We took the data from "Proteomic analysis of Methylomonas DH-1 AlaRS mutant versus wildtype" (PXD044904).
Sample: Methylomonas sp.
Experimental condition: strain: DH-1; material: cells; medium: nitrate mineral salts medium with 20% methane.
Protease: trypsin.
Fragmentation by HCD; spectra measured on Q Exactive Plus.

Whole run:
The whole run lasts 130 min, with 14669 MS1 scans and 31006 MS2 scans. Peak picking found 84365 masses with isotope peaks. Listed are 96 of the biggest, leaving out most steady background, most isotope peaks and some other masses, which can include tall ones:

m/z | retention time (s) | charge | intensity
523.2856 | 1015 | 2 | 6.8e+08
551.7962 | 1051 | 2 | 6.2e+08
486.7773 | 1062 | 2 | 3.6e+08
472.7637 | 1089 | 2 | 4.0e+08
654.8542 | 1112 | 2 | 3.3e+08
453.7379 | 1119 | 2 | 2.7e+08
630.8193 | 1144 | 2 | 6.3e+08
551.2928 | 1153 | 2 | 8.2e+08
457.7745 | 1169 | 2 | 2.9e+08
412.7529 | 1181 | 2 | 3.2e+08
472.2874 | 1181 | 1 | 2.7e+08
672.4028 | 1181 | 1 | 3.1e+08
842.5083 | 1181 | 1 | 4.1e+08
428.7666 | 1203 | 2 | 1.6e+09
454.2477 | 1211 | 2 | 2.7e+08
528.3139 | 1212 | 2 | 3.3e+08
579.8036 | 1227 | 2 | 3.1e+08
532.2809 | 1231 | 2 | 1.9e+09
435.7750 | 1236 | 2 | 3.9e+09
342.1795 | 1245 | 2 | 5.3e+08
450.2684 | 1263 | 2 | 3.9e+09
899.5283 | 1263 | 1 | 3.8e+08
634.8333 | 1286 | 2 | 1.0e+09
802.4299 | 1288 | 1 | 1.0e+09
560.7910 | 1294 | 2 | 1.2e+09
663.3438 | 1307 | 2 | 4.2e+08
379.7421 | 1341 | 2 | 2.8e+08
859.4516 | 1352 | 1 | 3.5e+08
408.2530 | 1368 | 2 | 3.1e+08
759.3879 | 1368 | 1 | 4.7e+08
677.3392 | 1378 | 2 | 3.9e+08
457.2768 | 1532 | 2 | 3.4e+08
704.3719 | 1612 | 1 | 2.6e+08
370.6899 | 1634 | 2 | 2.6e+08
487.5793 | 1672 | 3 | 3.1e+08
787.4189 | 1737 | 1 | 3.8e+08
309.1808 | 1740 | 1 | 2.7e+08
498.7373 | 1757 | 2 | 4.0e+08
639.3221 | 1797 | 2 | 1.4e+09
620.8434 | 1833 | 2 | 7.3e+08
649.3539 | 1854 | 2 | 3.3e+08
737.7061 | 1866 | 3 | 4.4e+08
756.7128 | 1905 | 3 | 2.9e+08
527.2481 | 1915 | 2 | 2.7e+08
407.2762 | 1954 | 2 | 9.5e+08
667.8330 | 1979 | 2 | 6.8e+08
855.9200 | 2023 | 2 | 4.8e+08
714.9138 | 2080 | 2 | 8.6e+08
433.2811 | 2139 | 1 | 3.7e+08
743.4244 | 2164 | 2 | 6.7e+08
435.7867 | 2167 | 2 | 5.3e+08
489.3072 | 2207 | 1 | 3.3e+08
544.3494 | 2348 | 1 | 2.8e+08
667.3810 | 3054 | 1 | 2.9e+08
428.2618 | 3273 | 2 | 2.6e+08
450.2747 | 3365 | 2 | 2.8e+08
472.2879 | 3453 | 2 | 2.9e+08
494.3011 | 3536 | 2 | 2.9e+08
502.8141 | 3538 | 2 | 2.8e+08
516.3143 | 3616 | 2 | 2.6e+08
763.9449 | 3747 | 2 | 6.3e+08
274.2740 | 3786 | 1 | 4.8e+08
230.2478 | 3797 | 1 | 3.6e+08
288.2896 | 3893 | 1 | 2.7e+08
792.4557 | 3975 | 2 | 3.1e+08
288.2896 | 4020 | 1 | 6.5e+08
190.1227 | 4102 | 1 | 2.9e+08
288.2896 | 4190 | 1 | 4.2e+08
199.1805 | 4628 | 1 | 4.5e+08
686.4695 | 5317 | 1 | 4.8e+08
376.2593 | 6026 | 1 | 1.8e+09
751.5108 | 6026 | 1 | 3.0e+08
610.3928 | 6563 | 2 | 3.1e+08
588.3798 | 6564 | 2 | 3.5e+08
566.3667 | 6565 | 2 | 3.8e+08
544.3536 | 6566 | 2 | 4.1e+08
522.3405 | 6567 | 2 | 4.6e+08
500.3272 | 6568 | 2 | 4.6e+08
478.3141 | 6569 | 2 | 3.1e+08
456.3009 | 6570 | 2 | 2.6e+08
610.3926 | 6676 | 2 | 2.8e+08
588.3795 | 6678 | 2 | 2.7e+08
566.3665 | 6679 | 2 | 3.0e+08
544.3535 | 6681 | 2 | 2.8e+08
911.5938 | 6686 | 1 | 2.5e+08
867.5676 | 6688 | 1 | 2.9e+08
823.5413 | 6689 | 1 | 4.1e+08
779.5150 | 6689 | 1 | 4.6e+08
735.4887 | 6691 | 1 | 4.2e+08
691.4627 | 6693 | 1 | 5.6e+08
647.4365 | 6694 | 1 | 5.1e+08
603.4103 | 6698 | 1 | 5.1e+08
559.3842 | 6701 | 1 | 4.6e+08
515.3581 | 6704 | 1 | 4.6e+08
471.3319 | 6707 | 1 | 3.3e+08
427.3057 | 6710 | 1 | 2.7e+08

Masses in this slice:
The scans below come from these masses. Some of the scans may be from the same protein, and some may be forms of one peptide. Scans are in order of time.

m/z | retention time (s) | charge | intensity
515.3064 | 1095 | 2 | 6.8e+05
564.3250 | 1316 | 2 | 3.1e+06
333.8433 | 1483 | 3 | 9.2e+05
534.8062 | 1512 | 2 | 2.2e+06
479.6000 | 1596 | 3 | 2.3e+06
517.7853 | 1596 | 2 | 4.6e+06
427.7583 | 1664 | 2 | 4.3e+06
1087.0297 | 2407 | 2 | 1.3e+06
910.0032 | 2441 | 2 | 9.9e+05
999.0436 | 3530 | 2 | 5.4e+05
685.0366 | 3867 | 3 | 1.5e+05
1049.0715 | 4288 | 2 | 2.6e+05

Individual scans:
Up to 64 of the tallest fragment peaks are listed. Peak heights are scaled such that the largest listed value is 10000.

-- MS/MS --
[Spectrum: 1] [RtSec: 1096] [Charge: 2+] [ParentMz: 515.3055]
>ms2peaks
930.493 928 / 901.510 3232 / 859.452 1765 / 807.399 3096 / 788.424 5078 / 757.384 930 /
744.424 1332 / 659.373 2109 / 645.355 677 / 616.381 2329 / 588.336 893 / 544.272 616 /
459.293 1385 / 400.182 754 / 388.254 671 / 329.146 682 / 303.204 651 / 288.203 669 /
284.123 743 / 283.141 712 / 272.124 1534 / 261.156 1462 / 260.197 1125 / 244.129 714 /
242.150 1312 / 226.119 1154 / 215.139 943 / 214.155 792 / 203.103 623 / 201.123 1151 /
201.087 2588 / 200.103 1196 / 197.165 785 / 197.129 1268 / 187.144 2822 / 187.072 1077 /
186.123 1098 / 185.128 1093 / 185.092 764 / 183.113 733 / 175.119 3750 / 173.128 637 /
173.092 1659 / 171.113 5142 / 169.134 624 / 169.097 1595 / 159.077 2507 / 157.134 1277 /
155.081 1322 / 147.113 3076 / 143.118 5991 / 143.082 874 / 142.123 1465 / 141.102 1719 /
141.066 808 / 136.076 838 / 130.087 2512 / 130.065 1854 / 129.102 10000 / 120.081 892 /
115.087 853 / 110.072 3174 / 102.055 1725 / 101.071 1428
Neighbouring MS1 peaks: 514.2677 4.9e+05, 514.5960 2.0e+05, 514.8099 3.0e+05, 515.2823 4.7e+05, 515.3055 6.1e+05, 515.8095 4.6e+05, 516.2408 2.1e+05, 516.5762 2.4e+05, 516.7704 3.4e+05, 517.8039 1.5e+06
Assignments:
| m/z | ion |
|---|---|
| 175.119 | y_1 |
| 288.203 | y_2 |
| 616.381 | y_5 |
| 788.424 | y_7 |
| 901.510 | y_8 |
| 101.071 | Q immonium |
Best candidate: KLGDSLQIR
Probability correct: 90%
Alternative assignments: none found
Protein: Efflux transporter periplasmic adaptor subunit (A1507_15090, A0A177N9Q5, Methylomonas koyamae)

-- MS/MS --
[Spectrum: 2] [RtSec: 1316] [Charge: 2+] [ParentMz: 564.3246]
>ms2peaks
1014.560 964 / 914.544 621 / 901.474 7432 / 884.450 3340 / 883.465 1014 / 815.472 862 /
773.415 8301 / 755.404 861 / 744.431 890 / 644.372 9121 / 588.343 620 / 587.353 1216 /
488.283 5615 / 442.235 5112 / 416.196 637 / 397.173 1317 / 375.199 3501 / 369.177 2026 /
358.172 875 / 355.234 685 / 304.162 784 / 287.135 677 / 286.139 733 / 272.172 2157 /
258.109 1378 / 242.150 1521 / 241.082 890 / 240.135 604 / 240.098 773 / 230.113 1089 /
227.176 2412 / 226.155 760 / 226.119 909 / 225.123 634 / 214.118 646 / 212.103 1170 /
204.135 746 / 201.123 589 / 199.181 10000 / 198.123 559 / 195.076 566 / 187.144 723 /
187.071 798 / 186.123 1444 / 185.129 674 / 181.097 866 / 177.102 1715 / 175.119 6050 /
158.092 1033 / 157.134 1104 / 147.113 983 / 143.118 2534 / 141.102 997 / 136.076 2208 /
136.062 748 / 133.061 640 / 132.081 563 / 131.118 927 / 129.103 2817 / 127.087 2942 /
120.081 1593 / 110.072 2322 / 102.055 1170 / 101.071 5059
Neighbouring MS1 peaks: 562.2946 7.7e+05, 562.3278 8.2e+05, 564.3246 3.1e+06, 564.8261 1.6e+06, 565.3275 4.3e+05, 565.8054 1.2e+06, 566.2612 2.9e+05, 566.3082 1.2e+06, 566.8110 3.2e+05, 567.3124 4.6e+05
Assignments:
| m/z | ion |
|---|---|
| 175.119 | y_1 |
| 304.162 | y_2 |
| 375.199 | y_3 |
| 488.283 | y_4 |
| 587.353 | y_5 |
| 644.372 | y_6 |
| 773.415 | y_7 |
| 901.474 | y_8 |
| 1014.560 | y_9 |
| 227.176 | b_2 |
| 355.234 | b_3 |
| 158.092 | y_1-NH3 |
| 287.135 | y_2-NH3 |
| 358.172 | y_3-NH3 |
| 755.404 | y_7-H2O |
| 883.465 | y_8-H2O |
| 884.450 | y_8-NH3 |
| 442.235 | y_8-H2O++ |
| 199.181 | a_2 |
| 157.134 | int IA-CO |
| 185.129 | int IA |
| 187.071 | int EG |
| 230.113 | int QE-CO |
| 240.098 | int QE-H2O |
| 242.150 | int LQ |
| 258.109 | int QE |
| 286.139 | int EGV |
| 101.071 | Q immonium |
| 102.055 | E immonium |
Best candidate: LLQEGVIAER
Probability correct: 99%
Alternative assignments: none found
Protein: Efflux transporter periplasmic adaptor subunit (A1507_15090, A0A177N9Q5, Methylomonas koyamae)

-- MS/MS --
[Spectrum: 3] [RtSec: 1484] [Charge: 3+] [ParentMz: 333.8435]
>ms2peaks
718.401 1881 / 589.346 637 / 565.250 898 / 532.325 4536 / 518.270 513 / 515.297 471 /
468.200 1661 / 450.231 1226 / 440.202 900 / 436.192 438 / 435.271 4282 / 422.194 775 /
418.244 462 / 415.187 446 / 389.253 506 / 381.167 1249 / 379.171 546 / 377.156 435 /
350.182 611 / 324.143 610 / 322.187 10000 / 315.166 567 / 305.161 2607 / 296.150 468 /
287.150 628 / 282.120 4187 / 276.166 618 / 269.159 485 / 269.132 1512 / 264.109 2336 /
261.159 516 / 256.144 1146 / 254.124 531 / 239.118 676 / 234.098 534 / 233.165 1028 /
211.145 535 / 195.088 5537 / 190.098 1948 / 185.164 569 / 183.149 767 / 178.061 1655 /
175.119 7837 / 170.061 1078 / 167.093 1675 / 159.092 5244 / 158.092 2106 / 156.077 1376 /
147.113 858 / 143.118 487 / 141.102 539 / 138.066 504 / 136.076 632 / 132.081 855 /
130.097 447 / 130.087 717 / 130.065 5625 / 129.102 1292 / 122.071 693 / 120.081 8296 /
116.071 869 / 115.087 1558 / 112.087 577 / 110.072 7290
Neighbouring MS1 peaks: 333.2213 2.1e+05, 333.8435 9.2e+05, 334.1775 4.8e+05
Assignments:
| m/z | ion |
|---|---|
| 175.119 | y_1 |
| 322.187 | y_2 |
| 435.271 | y_3 |
| 532.325 | y_4 |
| 718.401 | y_5 |
| 282.120 | b_3 |
| 468.200 | b_4 |
| 565.250 | b_5 |
| 158.092 | y_1-NH3 |
| 305.161 | y_2-NH3 |
| 418.244 | y_3-NH3 |
| 515.297 | y_4-NH3 |
| 264.109 | b_3-H2O |
| 254.124 | a_3 |
| 440.202 | a_4 |
| 167.093 | int GH-CO |
| 183.149 | int PL-CO |
| 195.088 | int GH |
| 211.145 | int PL |
| 233.165 | int LF-CO |
| 261.159 | int LF |
| 296.150 | int HW-CO |
| 324.143 | int HW |
| 381.167 | int GHW |
| 110.072 | H immonium |
| 112.087 | R-NH3 immonium |
| 120.081 | F immonium |
| 159.092 | W immonium |
Best candidate: SGHWPLFR
Probability correct: 99%
Alternative assignments: none found
Protein: Pyruvate-flavodoxin oxidoreductase (A1356_15075, A0AA91DBL3, Methylomonas koyamae)

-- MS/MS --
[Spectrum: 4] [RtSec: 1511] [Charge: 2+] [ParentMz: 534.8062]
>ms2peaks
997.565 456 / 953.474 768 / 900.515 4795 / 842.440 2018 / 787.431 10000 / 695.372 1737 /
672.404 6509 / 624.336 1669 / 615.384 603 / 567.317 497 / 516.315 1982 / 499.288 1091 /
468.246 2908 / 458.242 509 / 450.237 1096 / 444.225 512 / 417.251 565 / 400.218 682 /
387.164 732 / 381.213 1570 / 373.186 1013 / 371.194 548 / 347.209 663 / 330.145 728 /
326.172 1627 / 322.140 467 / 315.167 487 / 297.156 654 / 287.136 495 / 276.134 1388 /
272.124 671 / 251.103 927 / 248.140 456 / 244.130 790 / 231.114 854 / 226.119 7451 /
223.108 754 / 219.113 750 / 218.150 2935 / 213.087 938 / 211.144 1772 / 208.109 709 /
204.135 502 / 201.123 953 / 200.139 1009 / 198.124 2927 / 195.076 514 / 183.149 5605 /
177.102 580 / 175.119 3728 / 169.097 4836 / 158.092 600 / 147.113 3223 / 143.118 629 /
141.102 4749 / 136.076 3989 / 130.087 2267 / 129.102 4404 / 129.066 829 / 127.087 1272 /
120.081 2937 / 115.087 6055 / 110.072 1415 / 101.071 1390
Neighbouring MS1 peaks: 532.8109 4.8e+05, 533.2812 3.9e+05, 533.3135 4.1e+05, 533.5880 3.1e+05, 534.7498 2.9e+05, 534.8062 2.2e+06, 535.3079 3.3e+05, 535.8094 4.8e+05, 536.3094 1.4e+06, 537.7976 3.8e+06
Assignments:
| m/z | ion |
|---|---|
| 175.119 | y_1 |
| 417.251 | y_3 |
| 516.315 | y_4 |
| 615.384 | y_5 |
| 672.404 | y_6 |
| 787.431 | y_7 |
| 900.515 | y_8 |
| 997.565 | y_9 |
| 499.288 | y_9++ |
| 169.097 | b_2 |
| 158.092 | y_1-NH3 |
| 287.136 | y_2-NH3 |
| 400.218 | y_3-NH3 |
| 141.102 | a_2 |
| 272.124 | int DGV |
| 326.172 | int PID |
| 371.194 | int DGVV |
Best candidate: APIDGVVLER
Probability correct: 99%
Alternative assignments: none found
Protein: Efflux transporter periplasmic adaptor subunit (A1507_15090, A0A177N9Q5, Methylomonas koyamae)

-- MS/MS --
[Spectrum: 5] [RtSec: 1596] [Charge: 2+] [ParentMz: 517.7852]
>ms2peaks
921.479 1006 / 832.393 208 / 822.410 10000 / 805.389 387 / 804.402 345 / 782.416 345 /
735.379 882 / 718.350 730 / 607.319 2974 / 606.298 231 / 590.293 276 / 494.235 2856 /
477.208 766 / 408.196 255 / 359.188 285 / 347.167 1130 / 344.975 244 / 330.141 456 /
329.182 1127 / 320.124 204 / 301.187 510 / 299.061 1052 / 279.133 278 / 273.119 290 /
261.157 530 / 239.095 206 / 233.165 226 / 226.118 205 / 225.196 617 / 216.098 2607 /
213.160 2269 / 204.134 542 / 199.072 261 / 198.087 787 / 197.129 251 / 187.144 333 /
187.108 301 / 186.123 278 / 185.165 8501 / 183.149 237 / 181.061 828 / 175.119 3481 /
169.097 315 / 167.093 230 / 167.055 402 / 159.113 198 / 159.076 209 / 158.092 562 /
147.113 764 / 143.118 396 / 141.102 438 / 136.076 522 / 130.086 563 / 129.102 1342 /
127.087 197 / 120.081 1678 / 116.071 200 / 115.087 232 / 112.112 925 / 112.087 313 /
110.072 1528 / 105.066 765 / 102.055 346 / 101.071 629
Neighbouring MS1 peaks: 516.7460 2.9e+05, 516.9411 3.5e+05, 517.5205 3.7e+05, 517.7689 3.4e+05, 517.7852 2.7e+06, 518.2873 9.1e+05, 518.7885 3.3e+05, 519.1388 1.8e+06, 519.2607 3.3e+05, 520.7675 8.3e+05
Assignments:
| m/z | ion |
|---|---|
| 175.119 | y_1 |
| 347.167 | y_3 |
| 494.235 | y_4 |
| 607.319 | y_5 |
| 735.379 | y_6 |
| 822.410 | y_7 |
| 921.479 | y_8 |
| 213.160 | b_2 |
| 158.092 | y_1-NH3 |
| 273.119 | y_2-NH3 |
| 330.141 | y_3-NH3 |
| 477.208 | y_4-NH3 |
| 590.293 | y_5-NH3 |
| 718.350 | y_6-NH3 |
| 359.188 | y_6-H2O++ |
| 804.402 | y_7-H2O |
| 805.389 | y_7-NH3 |
| 185.165 | a_2 |
| 159.113 | int VS-CO |
| 169.097 | int VS-H2O |
| 187.108 | int VS |
| 198.087 | int SQ-H2O |
| 216.098 | int SQ |
| 233.165 | int LF-CO |
| 261.157 | int LF |
| 320.124 | int FGD |
| 329.182 | int SQL |
| 101.071 | Q immonium |
| 112.087 | R-NH3 immonium |
| 120.081 | F immonium |
Best candidate: LVSQLFGDR
Probability correct: 99%
Alternative assignments: none found
Protein: Pyruvate-flavodoxin oxidoreductase (A1356_15075, A0AA91DBL3, Methylomonas koyamae)

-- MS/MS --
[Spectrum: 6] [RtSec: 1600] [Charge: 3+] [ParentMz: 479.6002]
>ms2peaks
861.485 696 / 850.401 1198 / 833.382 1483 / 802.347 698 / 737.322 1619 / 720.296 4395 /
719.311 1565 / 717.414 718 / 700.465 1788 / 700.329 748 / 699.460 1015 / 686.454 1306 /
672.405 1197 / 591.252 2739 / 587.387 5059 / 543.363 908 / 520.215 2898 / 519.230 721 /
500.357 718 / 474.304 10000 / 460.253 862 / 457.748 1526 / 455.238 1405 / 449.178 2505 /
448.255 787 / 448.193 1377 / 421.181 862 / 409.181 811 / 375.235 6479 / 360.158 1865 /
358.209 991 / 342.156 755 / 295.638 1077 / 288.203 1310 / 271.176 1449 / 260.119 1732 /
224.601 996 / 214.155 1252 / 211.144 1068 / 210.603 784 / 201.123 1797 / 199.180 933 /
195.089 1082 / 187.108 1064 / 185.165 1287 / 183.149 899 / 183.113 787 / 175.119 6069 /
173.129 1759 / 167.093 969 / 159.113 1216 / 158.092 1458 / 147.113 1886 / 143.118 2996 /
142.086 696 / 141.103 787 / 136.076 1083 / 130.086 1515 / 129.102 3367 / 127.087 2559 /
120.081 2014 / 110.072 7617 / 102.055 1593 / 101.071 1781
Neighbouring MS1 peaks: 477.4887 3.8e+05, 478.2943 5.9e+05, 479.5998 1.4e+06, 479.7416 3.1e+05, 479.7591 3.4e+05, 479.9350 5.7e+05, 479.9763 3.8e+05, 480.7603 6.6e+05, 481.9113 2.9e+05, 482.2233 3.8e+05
Assignments:
| m/z | ion |
|---|---|
| 175.119 | y_1 |
| 288.203 | y_2 |
| 375.235 | y_3 |
| 474.304 | y_4 |
| 587.387 | y_5 |
| 700.465 | y_6 |
| 737.322 | b_7 |
| 850.401 | b_8 |
| 158.092 | y_1-NH3 |
| 271.176 | y_2-NH3 |
| 358.209 | y_3-NH3 |
| 448.193 | b_4-H2O |
| 449.178 | b_4-NH3 |
| 224.601 | b_4-H2O++ |
| 519.230 | b_5-H2O |
| 520.215 | b_5-NH3 |
| 260.119 | b_5-H2O++ |
| 591.252 | b_6-NH3 |
| 295.638 | b_6-H2O++ |
| 719.311 | b_7-H2O |
| 720.296 | b_7-NH3 |
| 360.158 | b_7-H2O++ |
| 833.382 | b_8-NH3 |
| 101.071 | a_1 |
| 159.113 | int VS-CO |
| 173.129 | int SL-CO |
| 183.113 | int SL-H2O |
| 187.108 | int VS |
| 201.123 | int SL |
| 409.181 | int AEHA |
| 102.055 | E immonium |
| 110.072 | H immonium |
Best candidate: QAEHAAELLVSLR
Probability correct: 99%
Alternative assignments: none found
Protein: Pyruvate-flavodoxin oxidoreductase (A1356_15075, A0AA91DBL3, Methylomonas koyamae)

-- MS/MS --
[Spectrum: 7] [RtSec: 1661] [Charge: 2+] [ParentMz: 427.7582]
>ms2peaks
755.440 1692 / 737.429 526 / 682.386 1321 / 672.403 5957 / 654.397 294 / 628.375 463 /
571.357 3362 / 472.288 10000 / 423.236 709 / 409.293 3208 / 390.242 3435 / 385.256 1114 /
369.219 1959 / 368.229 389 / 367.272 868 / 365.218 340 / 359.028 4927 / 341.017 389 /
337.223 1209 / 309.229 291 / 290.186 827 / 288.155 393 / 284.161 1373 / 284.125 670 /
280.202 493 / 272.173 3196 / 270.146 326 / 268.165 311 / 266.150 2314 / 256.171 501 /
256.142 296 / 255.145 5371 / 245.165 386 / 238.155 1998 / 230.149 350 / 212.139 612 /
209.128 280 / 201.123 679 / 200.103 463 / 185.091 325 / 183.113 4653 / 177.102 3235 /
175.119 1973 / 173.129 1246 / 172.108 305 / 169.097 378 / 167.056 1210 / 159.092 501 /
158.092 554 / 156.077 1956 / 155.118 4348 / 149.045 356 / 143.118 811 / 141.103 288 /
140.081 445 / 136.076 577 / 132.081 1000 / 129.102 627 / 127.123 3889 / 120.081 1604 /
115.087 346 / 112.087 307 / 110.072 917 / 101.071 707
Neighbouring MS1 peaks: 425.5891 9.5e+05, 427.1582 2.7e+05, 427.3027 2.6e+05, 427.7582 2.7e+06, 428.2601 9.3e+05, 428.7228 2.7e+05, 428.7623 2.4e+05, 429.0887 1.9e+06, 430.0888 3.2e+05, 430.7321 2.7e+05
Assignments: no ion series assigned
Best candidate: no peptide assigned

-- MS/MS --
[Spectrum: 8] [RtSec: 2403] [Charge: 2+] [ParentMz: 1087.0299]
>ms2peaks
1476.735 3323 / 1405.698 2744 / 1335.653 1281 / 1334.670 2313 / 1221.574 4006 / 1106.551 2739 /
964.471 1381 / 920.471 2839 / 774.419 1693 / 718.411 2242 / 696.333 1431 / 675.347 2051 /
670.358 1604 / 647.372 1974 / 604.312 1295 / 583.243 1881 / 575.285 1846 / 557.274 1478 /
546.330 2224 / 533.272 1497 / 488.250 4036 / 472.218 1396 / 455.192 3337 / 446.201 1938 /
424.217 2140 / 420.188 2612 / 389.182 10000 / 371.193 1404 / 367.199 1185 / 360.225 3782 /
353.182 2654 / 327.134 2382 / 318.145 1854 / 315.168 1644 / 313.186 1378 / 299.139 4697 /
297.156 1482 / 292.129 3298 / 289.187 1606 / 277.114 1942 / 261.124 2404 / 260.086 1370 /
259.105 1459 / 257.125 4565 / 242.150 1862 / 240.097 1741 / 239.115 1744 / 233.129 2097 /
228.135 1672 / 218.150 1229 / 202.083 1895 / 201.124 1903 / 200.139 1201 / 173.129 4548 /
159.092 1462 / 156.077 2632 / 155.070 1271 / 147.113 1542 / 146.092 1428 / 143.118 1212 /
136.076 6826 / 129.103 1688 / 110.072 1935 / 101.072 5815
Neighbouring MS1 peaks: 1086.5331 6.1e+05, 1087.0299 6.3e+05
Assignments:
| m/z | ion |
|---|---|
| 147.113 | y_1 |
| 218.150 | y_2 |
| 289.187 | y_3 |
| 360.225 | y_4 |
| 546.330 | y_6 |
| 647.372 | y_7 |
| 718.411 | y_8 |
| 920.471 | y_10 |
| 1106.551 | y_11 |
| 1221.574 | y_12 |
| 1334.670 | y_13 |
| 1405.698 | y_14 |
| 1476.735 | y_15 |
| 327.134 | b_2 |
| 455.192 | b_3 |
| 583.243 | b_4 |
| 696.333 | b_5 |
| 129.103 | y_1-H2O |
| 200.139 | y_2-H2O |
| 201.124 | y_2-NH3 |
| 299.139 | a_2 |
| 242.150 | int VAA |
| 313.186 | int QLA |
| 371.193 | int AALD |
| 420.188 | int YQQ |
| 533.272 | int YQQL |
| 101.072 | Q immonium |
| 136.076 | Y immonium |
| 159.092 | W immonium |
Best candidate: YYQQLAALDWSDATSVAAAK as its M+1 isotope
Probability correct: 90%
Alternative assignments: none found
Protein: Pyruvate-flavodoxin oxidoreductase (A1356_15075, A0AA91DBL3, Methylomonas koyamae)

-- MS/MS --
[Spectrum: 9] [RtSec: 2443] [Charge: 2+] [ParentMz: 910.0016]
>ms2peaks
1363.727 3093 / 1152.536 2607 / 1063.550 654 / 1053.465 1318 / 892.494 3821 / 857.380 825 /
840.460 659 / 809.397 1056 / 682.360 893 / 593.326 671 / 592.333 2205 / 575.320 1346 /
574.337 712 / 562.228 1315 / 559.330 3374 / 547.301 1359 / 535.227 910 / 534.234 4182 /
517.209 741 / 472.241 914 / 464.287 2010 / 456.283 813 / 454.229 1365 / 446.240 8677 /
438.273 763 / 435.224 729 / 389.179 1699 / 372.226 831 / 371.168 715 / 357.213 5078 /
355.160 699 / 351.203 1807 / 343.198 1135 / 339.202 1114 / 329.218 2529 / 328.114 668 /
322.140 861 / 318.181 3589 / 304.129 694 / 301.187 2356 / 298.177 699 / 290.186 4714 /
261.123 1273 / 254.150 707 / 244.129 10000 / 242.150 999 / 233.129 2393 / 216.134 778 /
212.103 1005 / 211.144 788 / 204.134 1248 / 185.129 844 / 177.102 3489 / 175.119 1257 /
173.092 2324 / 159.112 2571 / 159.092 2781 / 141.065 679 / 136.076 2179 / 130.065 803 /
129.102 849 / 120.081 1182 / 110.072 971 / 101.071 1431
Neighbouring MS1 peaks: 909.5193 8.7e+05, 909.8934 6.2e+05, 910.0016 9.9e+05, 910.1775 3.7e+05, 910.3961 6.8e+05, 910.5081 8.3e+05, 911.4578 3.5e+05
Assignments:
| m/z | ion |
|---|---|
| 204.134 | y_2 |
| 301.187 | y_3 |
| 372.226 | y_4 |
| 682.360 | y_6 |
| 892.494 | y_8 |
| 1363.727 | y_13 |
| 173.092 | b_2 |
| 244.129 | b_3 |
| 357.213 | b_4 |
| 456.283 | b_5 |
| 129.102 | y_1-H2O |
| 339.202 | b_4-H2O |
| 438.273 | b_5-H2O |
| 216.134 | a_3 |
| 329.218 | a_4 |
| 298.177 | int TVP |
| 472.241 | int PSSTV |
| 120.081 | F immonium |
| 136.076 | Y immonium |
Best candidate: TAALVPSSTVPLFYAPGK
Probability correct: 95%
Alternative assignments: none found
Protein: a variant or close relative of Efflux transporter periplasmic adaptor subunit (A1507_15090, A0A177N9Q5, Methylomonas koyamae)

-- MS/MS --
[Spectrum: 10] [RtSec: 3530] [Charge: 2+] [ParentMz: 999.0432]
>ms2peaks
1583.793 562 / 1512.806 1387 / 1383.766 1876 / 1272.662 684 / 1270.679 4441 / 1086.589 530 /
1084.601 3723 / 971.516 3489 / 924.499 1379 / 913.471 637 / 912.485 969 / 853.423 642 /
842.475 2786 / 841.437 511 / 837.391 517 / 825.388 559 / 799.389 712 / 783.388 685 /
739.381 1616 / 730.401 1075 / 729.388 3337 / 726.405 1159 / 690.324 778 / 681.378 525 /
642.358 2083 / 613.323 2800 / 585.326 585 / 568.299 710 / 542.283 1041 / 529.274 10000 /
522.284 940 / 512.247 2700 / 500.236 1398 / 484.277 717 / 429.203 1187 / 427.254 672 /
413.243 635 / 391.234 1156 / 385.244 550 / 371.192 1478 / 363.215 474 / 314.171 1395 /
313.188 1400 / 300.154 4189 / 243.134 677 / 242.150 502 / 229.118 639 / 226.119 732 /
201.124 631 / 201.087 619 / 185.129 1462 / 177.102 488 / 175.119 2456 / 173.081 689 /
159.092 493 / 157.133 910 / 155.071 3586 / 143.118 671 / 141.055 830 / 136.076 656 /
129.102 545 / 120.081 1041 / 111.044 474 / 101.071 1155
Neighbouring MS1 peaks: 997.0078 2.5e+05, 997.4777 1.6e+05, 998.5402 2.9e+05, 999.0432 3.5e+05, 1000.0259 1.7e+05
Assignments:
| m/z | ion |
|---|---|
| 175.119 | y_1 |
| 529.274 | y_4 |
| 642.358 | y_5 |
| 729.388 | y_6 |
| 842.475 | y_7 |
| 971.516 | y_8 |
| 1084.601 | y_9 |
| 1270.679 | y_10 |
| 1383.766 | y_11 |
| 1512.806 | y_12 |
| 185.129 | b_2 |
| 300.154 | b_3 |
| 413.243 | b_4 |
| 484.277 | b_5 |
| 613.323 | b_6 |
| 726.405 | b_7 |
| 912.485 | b_8 |
| 512.247 | y_4-NH3 |
| 157.133 | a_2 |
| 385.244 | a_4 |
| 585.326 | a_6 |
| 201.087 | int AE |
| 201.124 | int IS |
| 226.119 | int PQ |
| 229.118 | int DL |
| 243.134 | int EL |
| 314.171 | int LAE |
| 371.192 | int ADLA |
| 427.254 | int LAEL |
| 101.071 | Q immonium |
| 159.092 | W immonium |
Best candidate: IADLAELWLEISIPQER as its M+1 isotope
Probability correct: 99%
Alternative assignments: none found
Protein: Efflux transporter periplasmic adaptor subunit (A1507_15090, A0A177N9Q5, Methylomonas koyamae)

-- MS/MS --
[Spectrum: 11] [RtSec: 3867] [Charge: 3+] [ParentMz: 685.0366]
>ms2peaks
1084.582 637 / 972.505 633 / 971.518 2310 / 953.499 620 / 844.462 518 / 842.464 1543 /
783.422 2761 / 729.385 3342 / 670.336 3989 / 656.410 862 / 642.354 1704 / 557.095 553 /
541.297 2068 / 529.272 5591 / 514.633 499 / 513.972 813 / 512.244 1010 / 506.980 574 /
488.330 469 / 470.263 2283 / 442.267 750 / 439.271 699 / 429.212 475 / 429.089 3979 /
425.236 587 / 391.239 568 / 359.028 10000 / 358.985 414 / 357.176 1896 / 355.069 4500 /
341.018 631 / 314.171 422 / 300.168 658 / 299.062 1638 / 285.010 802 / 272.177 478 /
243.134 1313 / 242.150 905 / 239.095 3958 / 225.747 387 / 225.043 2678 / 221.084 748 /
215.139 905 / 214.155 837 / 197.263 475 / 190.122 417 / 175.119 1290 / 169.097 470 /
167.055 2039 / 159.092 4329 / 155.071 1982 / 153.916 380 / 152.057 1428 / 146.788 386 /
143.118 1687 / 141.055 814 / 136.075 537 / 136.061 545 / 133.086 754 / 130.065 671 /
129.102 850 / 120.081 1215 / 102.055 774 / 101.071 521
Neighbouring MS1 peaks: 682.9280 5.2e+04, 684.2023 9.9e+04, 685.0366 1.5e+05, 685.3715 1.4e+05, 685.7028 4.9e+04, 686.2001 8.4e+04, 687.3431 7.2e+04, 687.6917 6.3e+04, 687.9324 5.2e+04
Assignments:
| m/z | ion |
|---|---|
| 175.119 | y_1 |
| 529.272 | y_4 |
| 642.354 | y_5 |
| 729.385 | y_6 |
| 842.464 | y_7 |
| 971.518 | y_8 |
| 1084.582 | y_9 |
| 242.150 | b_2 |
| 357.176 | b_3 |
| 470.263 | b_4 |
| 541.297 | b_5 |
| 670.336 | b_6 |
| 783.422 | b_7 |
| 512.244 | y_4-NH3 |
| 953.499 | y_8-H2O |
| 143.118 | a_1 |
| 214.155 | a_2 |
| 442.267 | a_4 |
| 215.139 | int EL-CO |
| 243.134 | int EL |
| 272.177 | int LW-CO |
| 300.168 | int LW |
| 314.171 | int LAE |
| 429.212 | int ELW |
| 101.071 | Q immonium |
| 102.055 | E immonium |
| 159.092 | W immonium |
Best candidate: (+57.02)-IADLAELWLEISIPQER
Probability correct: 75%
Alternative assignments: none found
Protein: Efflux transporter periplasmic adaptor subunit (A1507_15090, A0A177N9Q5, Methylomonas koyamae), if the peptide is right

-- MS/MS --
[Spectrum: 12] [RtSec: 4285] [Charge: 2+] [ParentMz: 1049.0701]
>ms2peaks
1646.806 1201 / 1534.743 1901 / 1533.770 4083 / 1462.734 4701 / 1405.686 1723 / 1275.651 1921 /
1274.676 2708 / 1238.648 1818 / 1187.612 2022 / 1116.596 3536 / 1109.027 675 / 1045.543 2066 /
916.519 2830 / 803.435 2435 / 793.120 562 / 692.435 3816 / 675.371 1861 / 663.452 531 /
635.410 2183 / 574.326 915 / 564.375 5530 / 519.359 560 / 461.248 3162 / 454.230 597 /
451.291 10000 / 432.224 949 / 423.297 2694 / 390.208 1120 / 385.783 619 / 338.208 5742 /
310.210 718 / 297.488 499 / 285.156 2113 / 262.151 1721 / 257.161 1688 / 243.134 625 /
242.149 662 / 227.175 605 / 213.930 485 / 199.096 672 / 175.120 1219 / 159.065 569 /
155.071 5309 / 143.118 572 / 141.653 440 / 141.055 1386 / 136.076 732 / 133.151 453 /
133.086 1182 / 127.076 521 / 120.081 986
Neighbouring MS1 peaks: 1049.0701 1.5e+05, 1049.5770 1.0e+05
Assignments:
| m/z | ion |
|---|---|
| 175.120 | y_1 |
| 262.151 | y_2 |
| 390.208 | y_3 |
| 461.248 | y_4 |
| 574.326 | y_5 |
| 675.371 | y_6 |
| 803.435 | y_7 |
| 916.519 | y_8 |
| 1045.543 | y_9 |
| 1116.596 | y_10 |
| 1274.676 | y_12 |
| 1405.686 | y_13 |
| 1462.734 | y_14 |
| 1533.770 | y_15 |
| 338.208 | b_3 |
| 451.291 | b_4 |
| 564.375 | b_5 |
| 635.410 | b_6 |
| 692.435 | b_7 |
| 310.210 | a_3 |
| 423.297 | a_4 |
| 227.175 | int LL |
| 242.149 | int IQ |
| 243.134 | int EI |
Best candidate: (-17.03)-QLLLLAGMSAAEIQTLAQSR
Probability correct: 99%
Alternative assignments: none found
Protein: Efflux transporter periplasmic adaptor subunit (A1507_15090, A0A177N9Q5, Methylomonas koyamae)

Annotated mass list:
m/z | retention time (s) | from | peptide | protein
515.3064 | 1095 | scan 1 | KLGDSLQIR | Efflux transporter periplasmic adaptor subunit (A0A177N9Q5)
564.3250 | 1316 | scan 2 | LLQEGVIAER | Efflux transporter periplasmic adaptor subunit (A0A177N9Q5)
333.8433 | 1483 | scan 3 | SGHWPLFR | Pyruvate-flavodoxin oxidoreductase (A0AA91DBL3)
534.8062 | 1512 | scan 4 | APIDGVVLER | Efflux transporter periplasmic adaptor subunit (A0A177N9Q5)
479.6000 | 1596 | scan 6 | QAEHAAELLVSLR | Pyruvate-flavodoxin oxidoreductase (A0AA91DBL3)
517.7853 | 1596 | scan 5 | LVSQLFGDR | Pyruvate-flavodoxin oxidoreductase (A0AA91DBL3)
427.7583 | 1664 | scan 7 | unknown | -
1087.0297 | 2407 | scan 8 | YYQQLAALDWSDATSVAAAK as its M+1 isotope | Pyruvate-flavodoxin oxidoreductase (A0AA91DBL3)
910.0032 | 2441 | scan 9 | TAALVPSSTVPLFYAPGK | a variant or close relative of Efflux transporter periplasmic adaptor subunit (A0A177N9Q5)
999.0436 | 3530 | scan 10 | IADLAELWLEISIPQER as its M+1 isotope | Efflux transporter periplasmic adaptor subunit (A0A177N9Q5)
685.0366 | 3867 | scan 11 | (+57.02)-IADLAELWLEISIPQER (uncertain) | Efflux transporter periplasmic adaptor subunit (A0A177N9Q5), if the peptide is right
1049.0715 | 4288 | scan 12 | (-17.03)-QLLLLAGMSAAEIQTLAQSR | Efflux transporter periplasmic adaptor subunit (A0A177N9Q5)

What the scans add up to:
- Scans 1, 2, 4, 9, 10 and 12: 6 peptides of Efflux transporter periplasmic adaptor subunit (A1507_15090, A0A177N9Q5, Methylomonas koyamae) or of its close relatives. Scan 11 may belong here too.
- Scans 3, 5, 6 and 8: 4 peptides of Pyruvate-flavodoxin oxidoreductase (A1356_15075, A0AA91DBL3, Methylomonas koyamae). These scans cover residues 840-848, 903-915, 1108-1115 and 1177-1196 of its 1210 residues.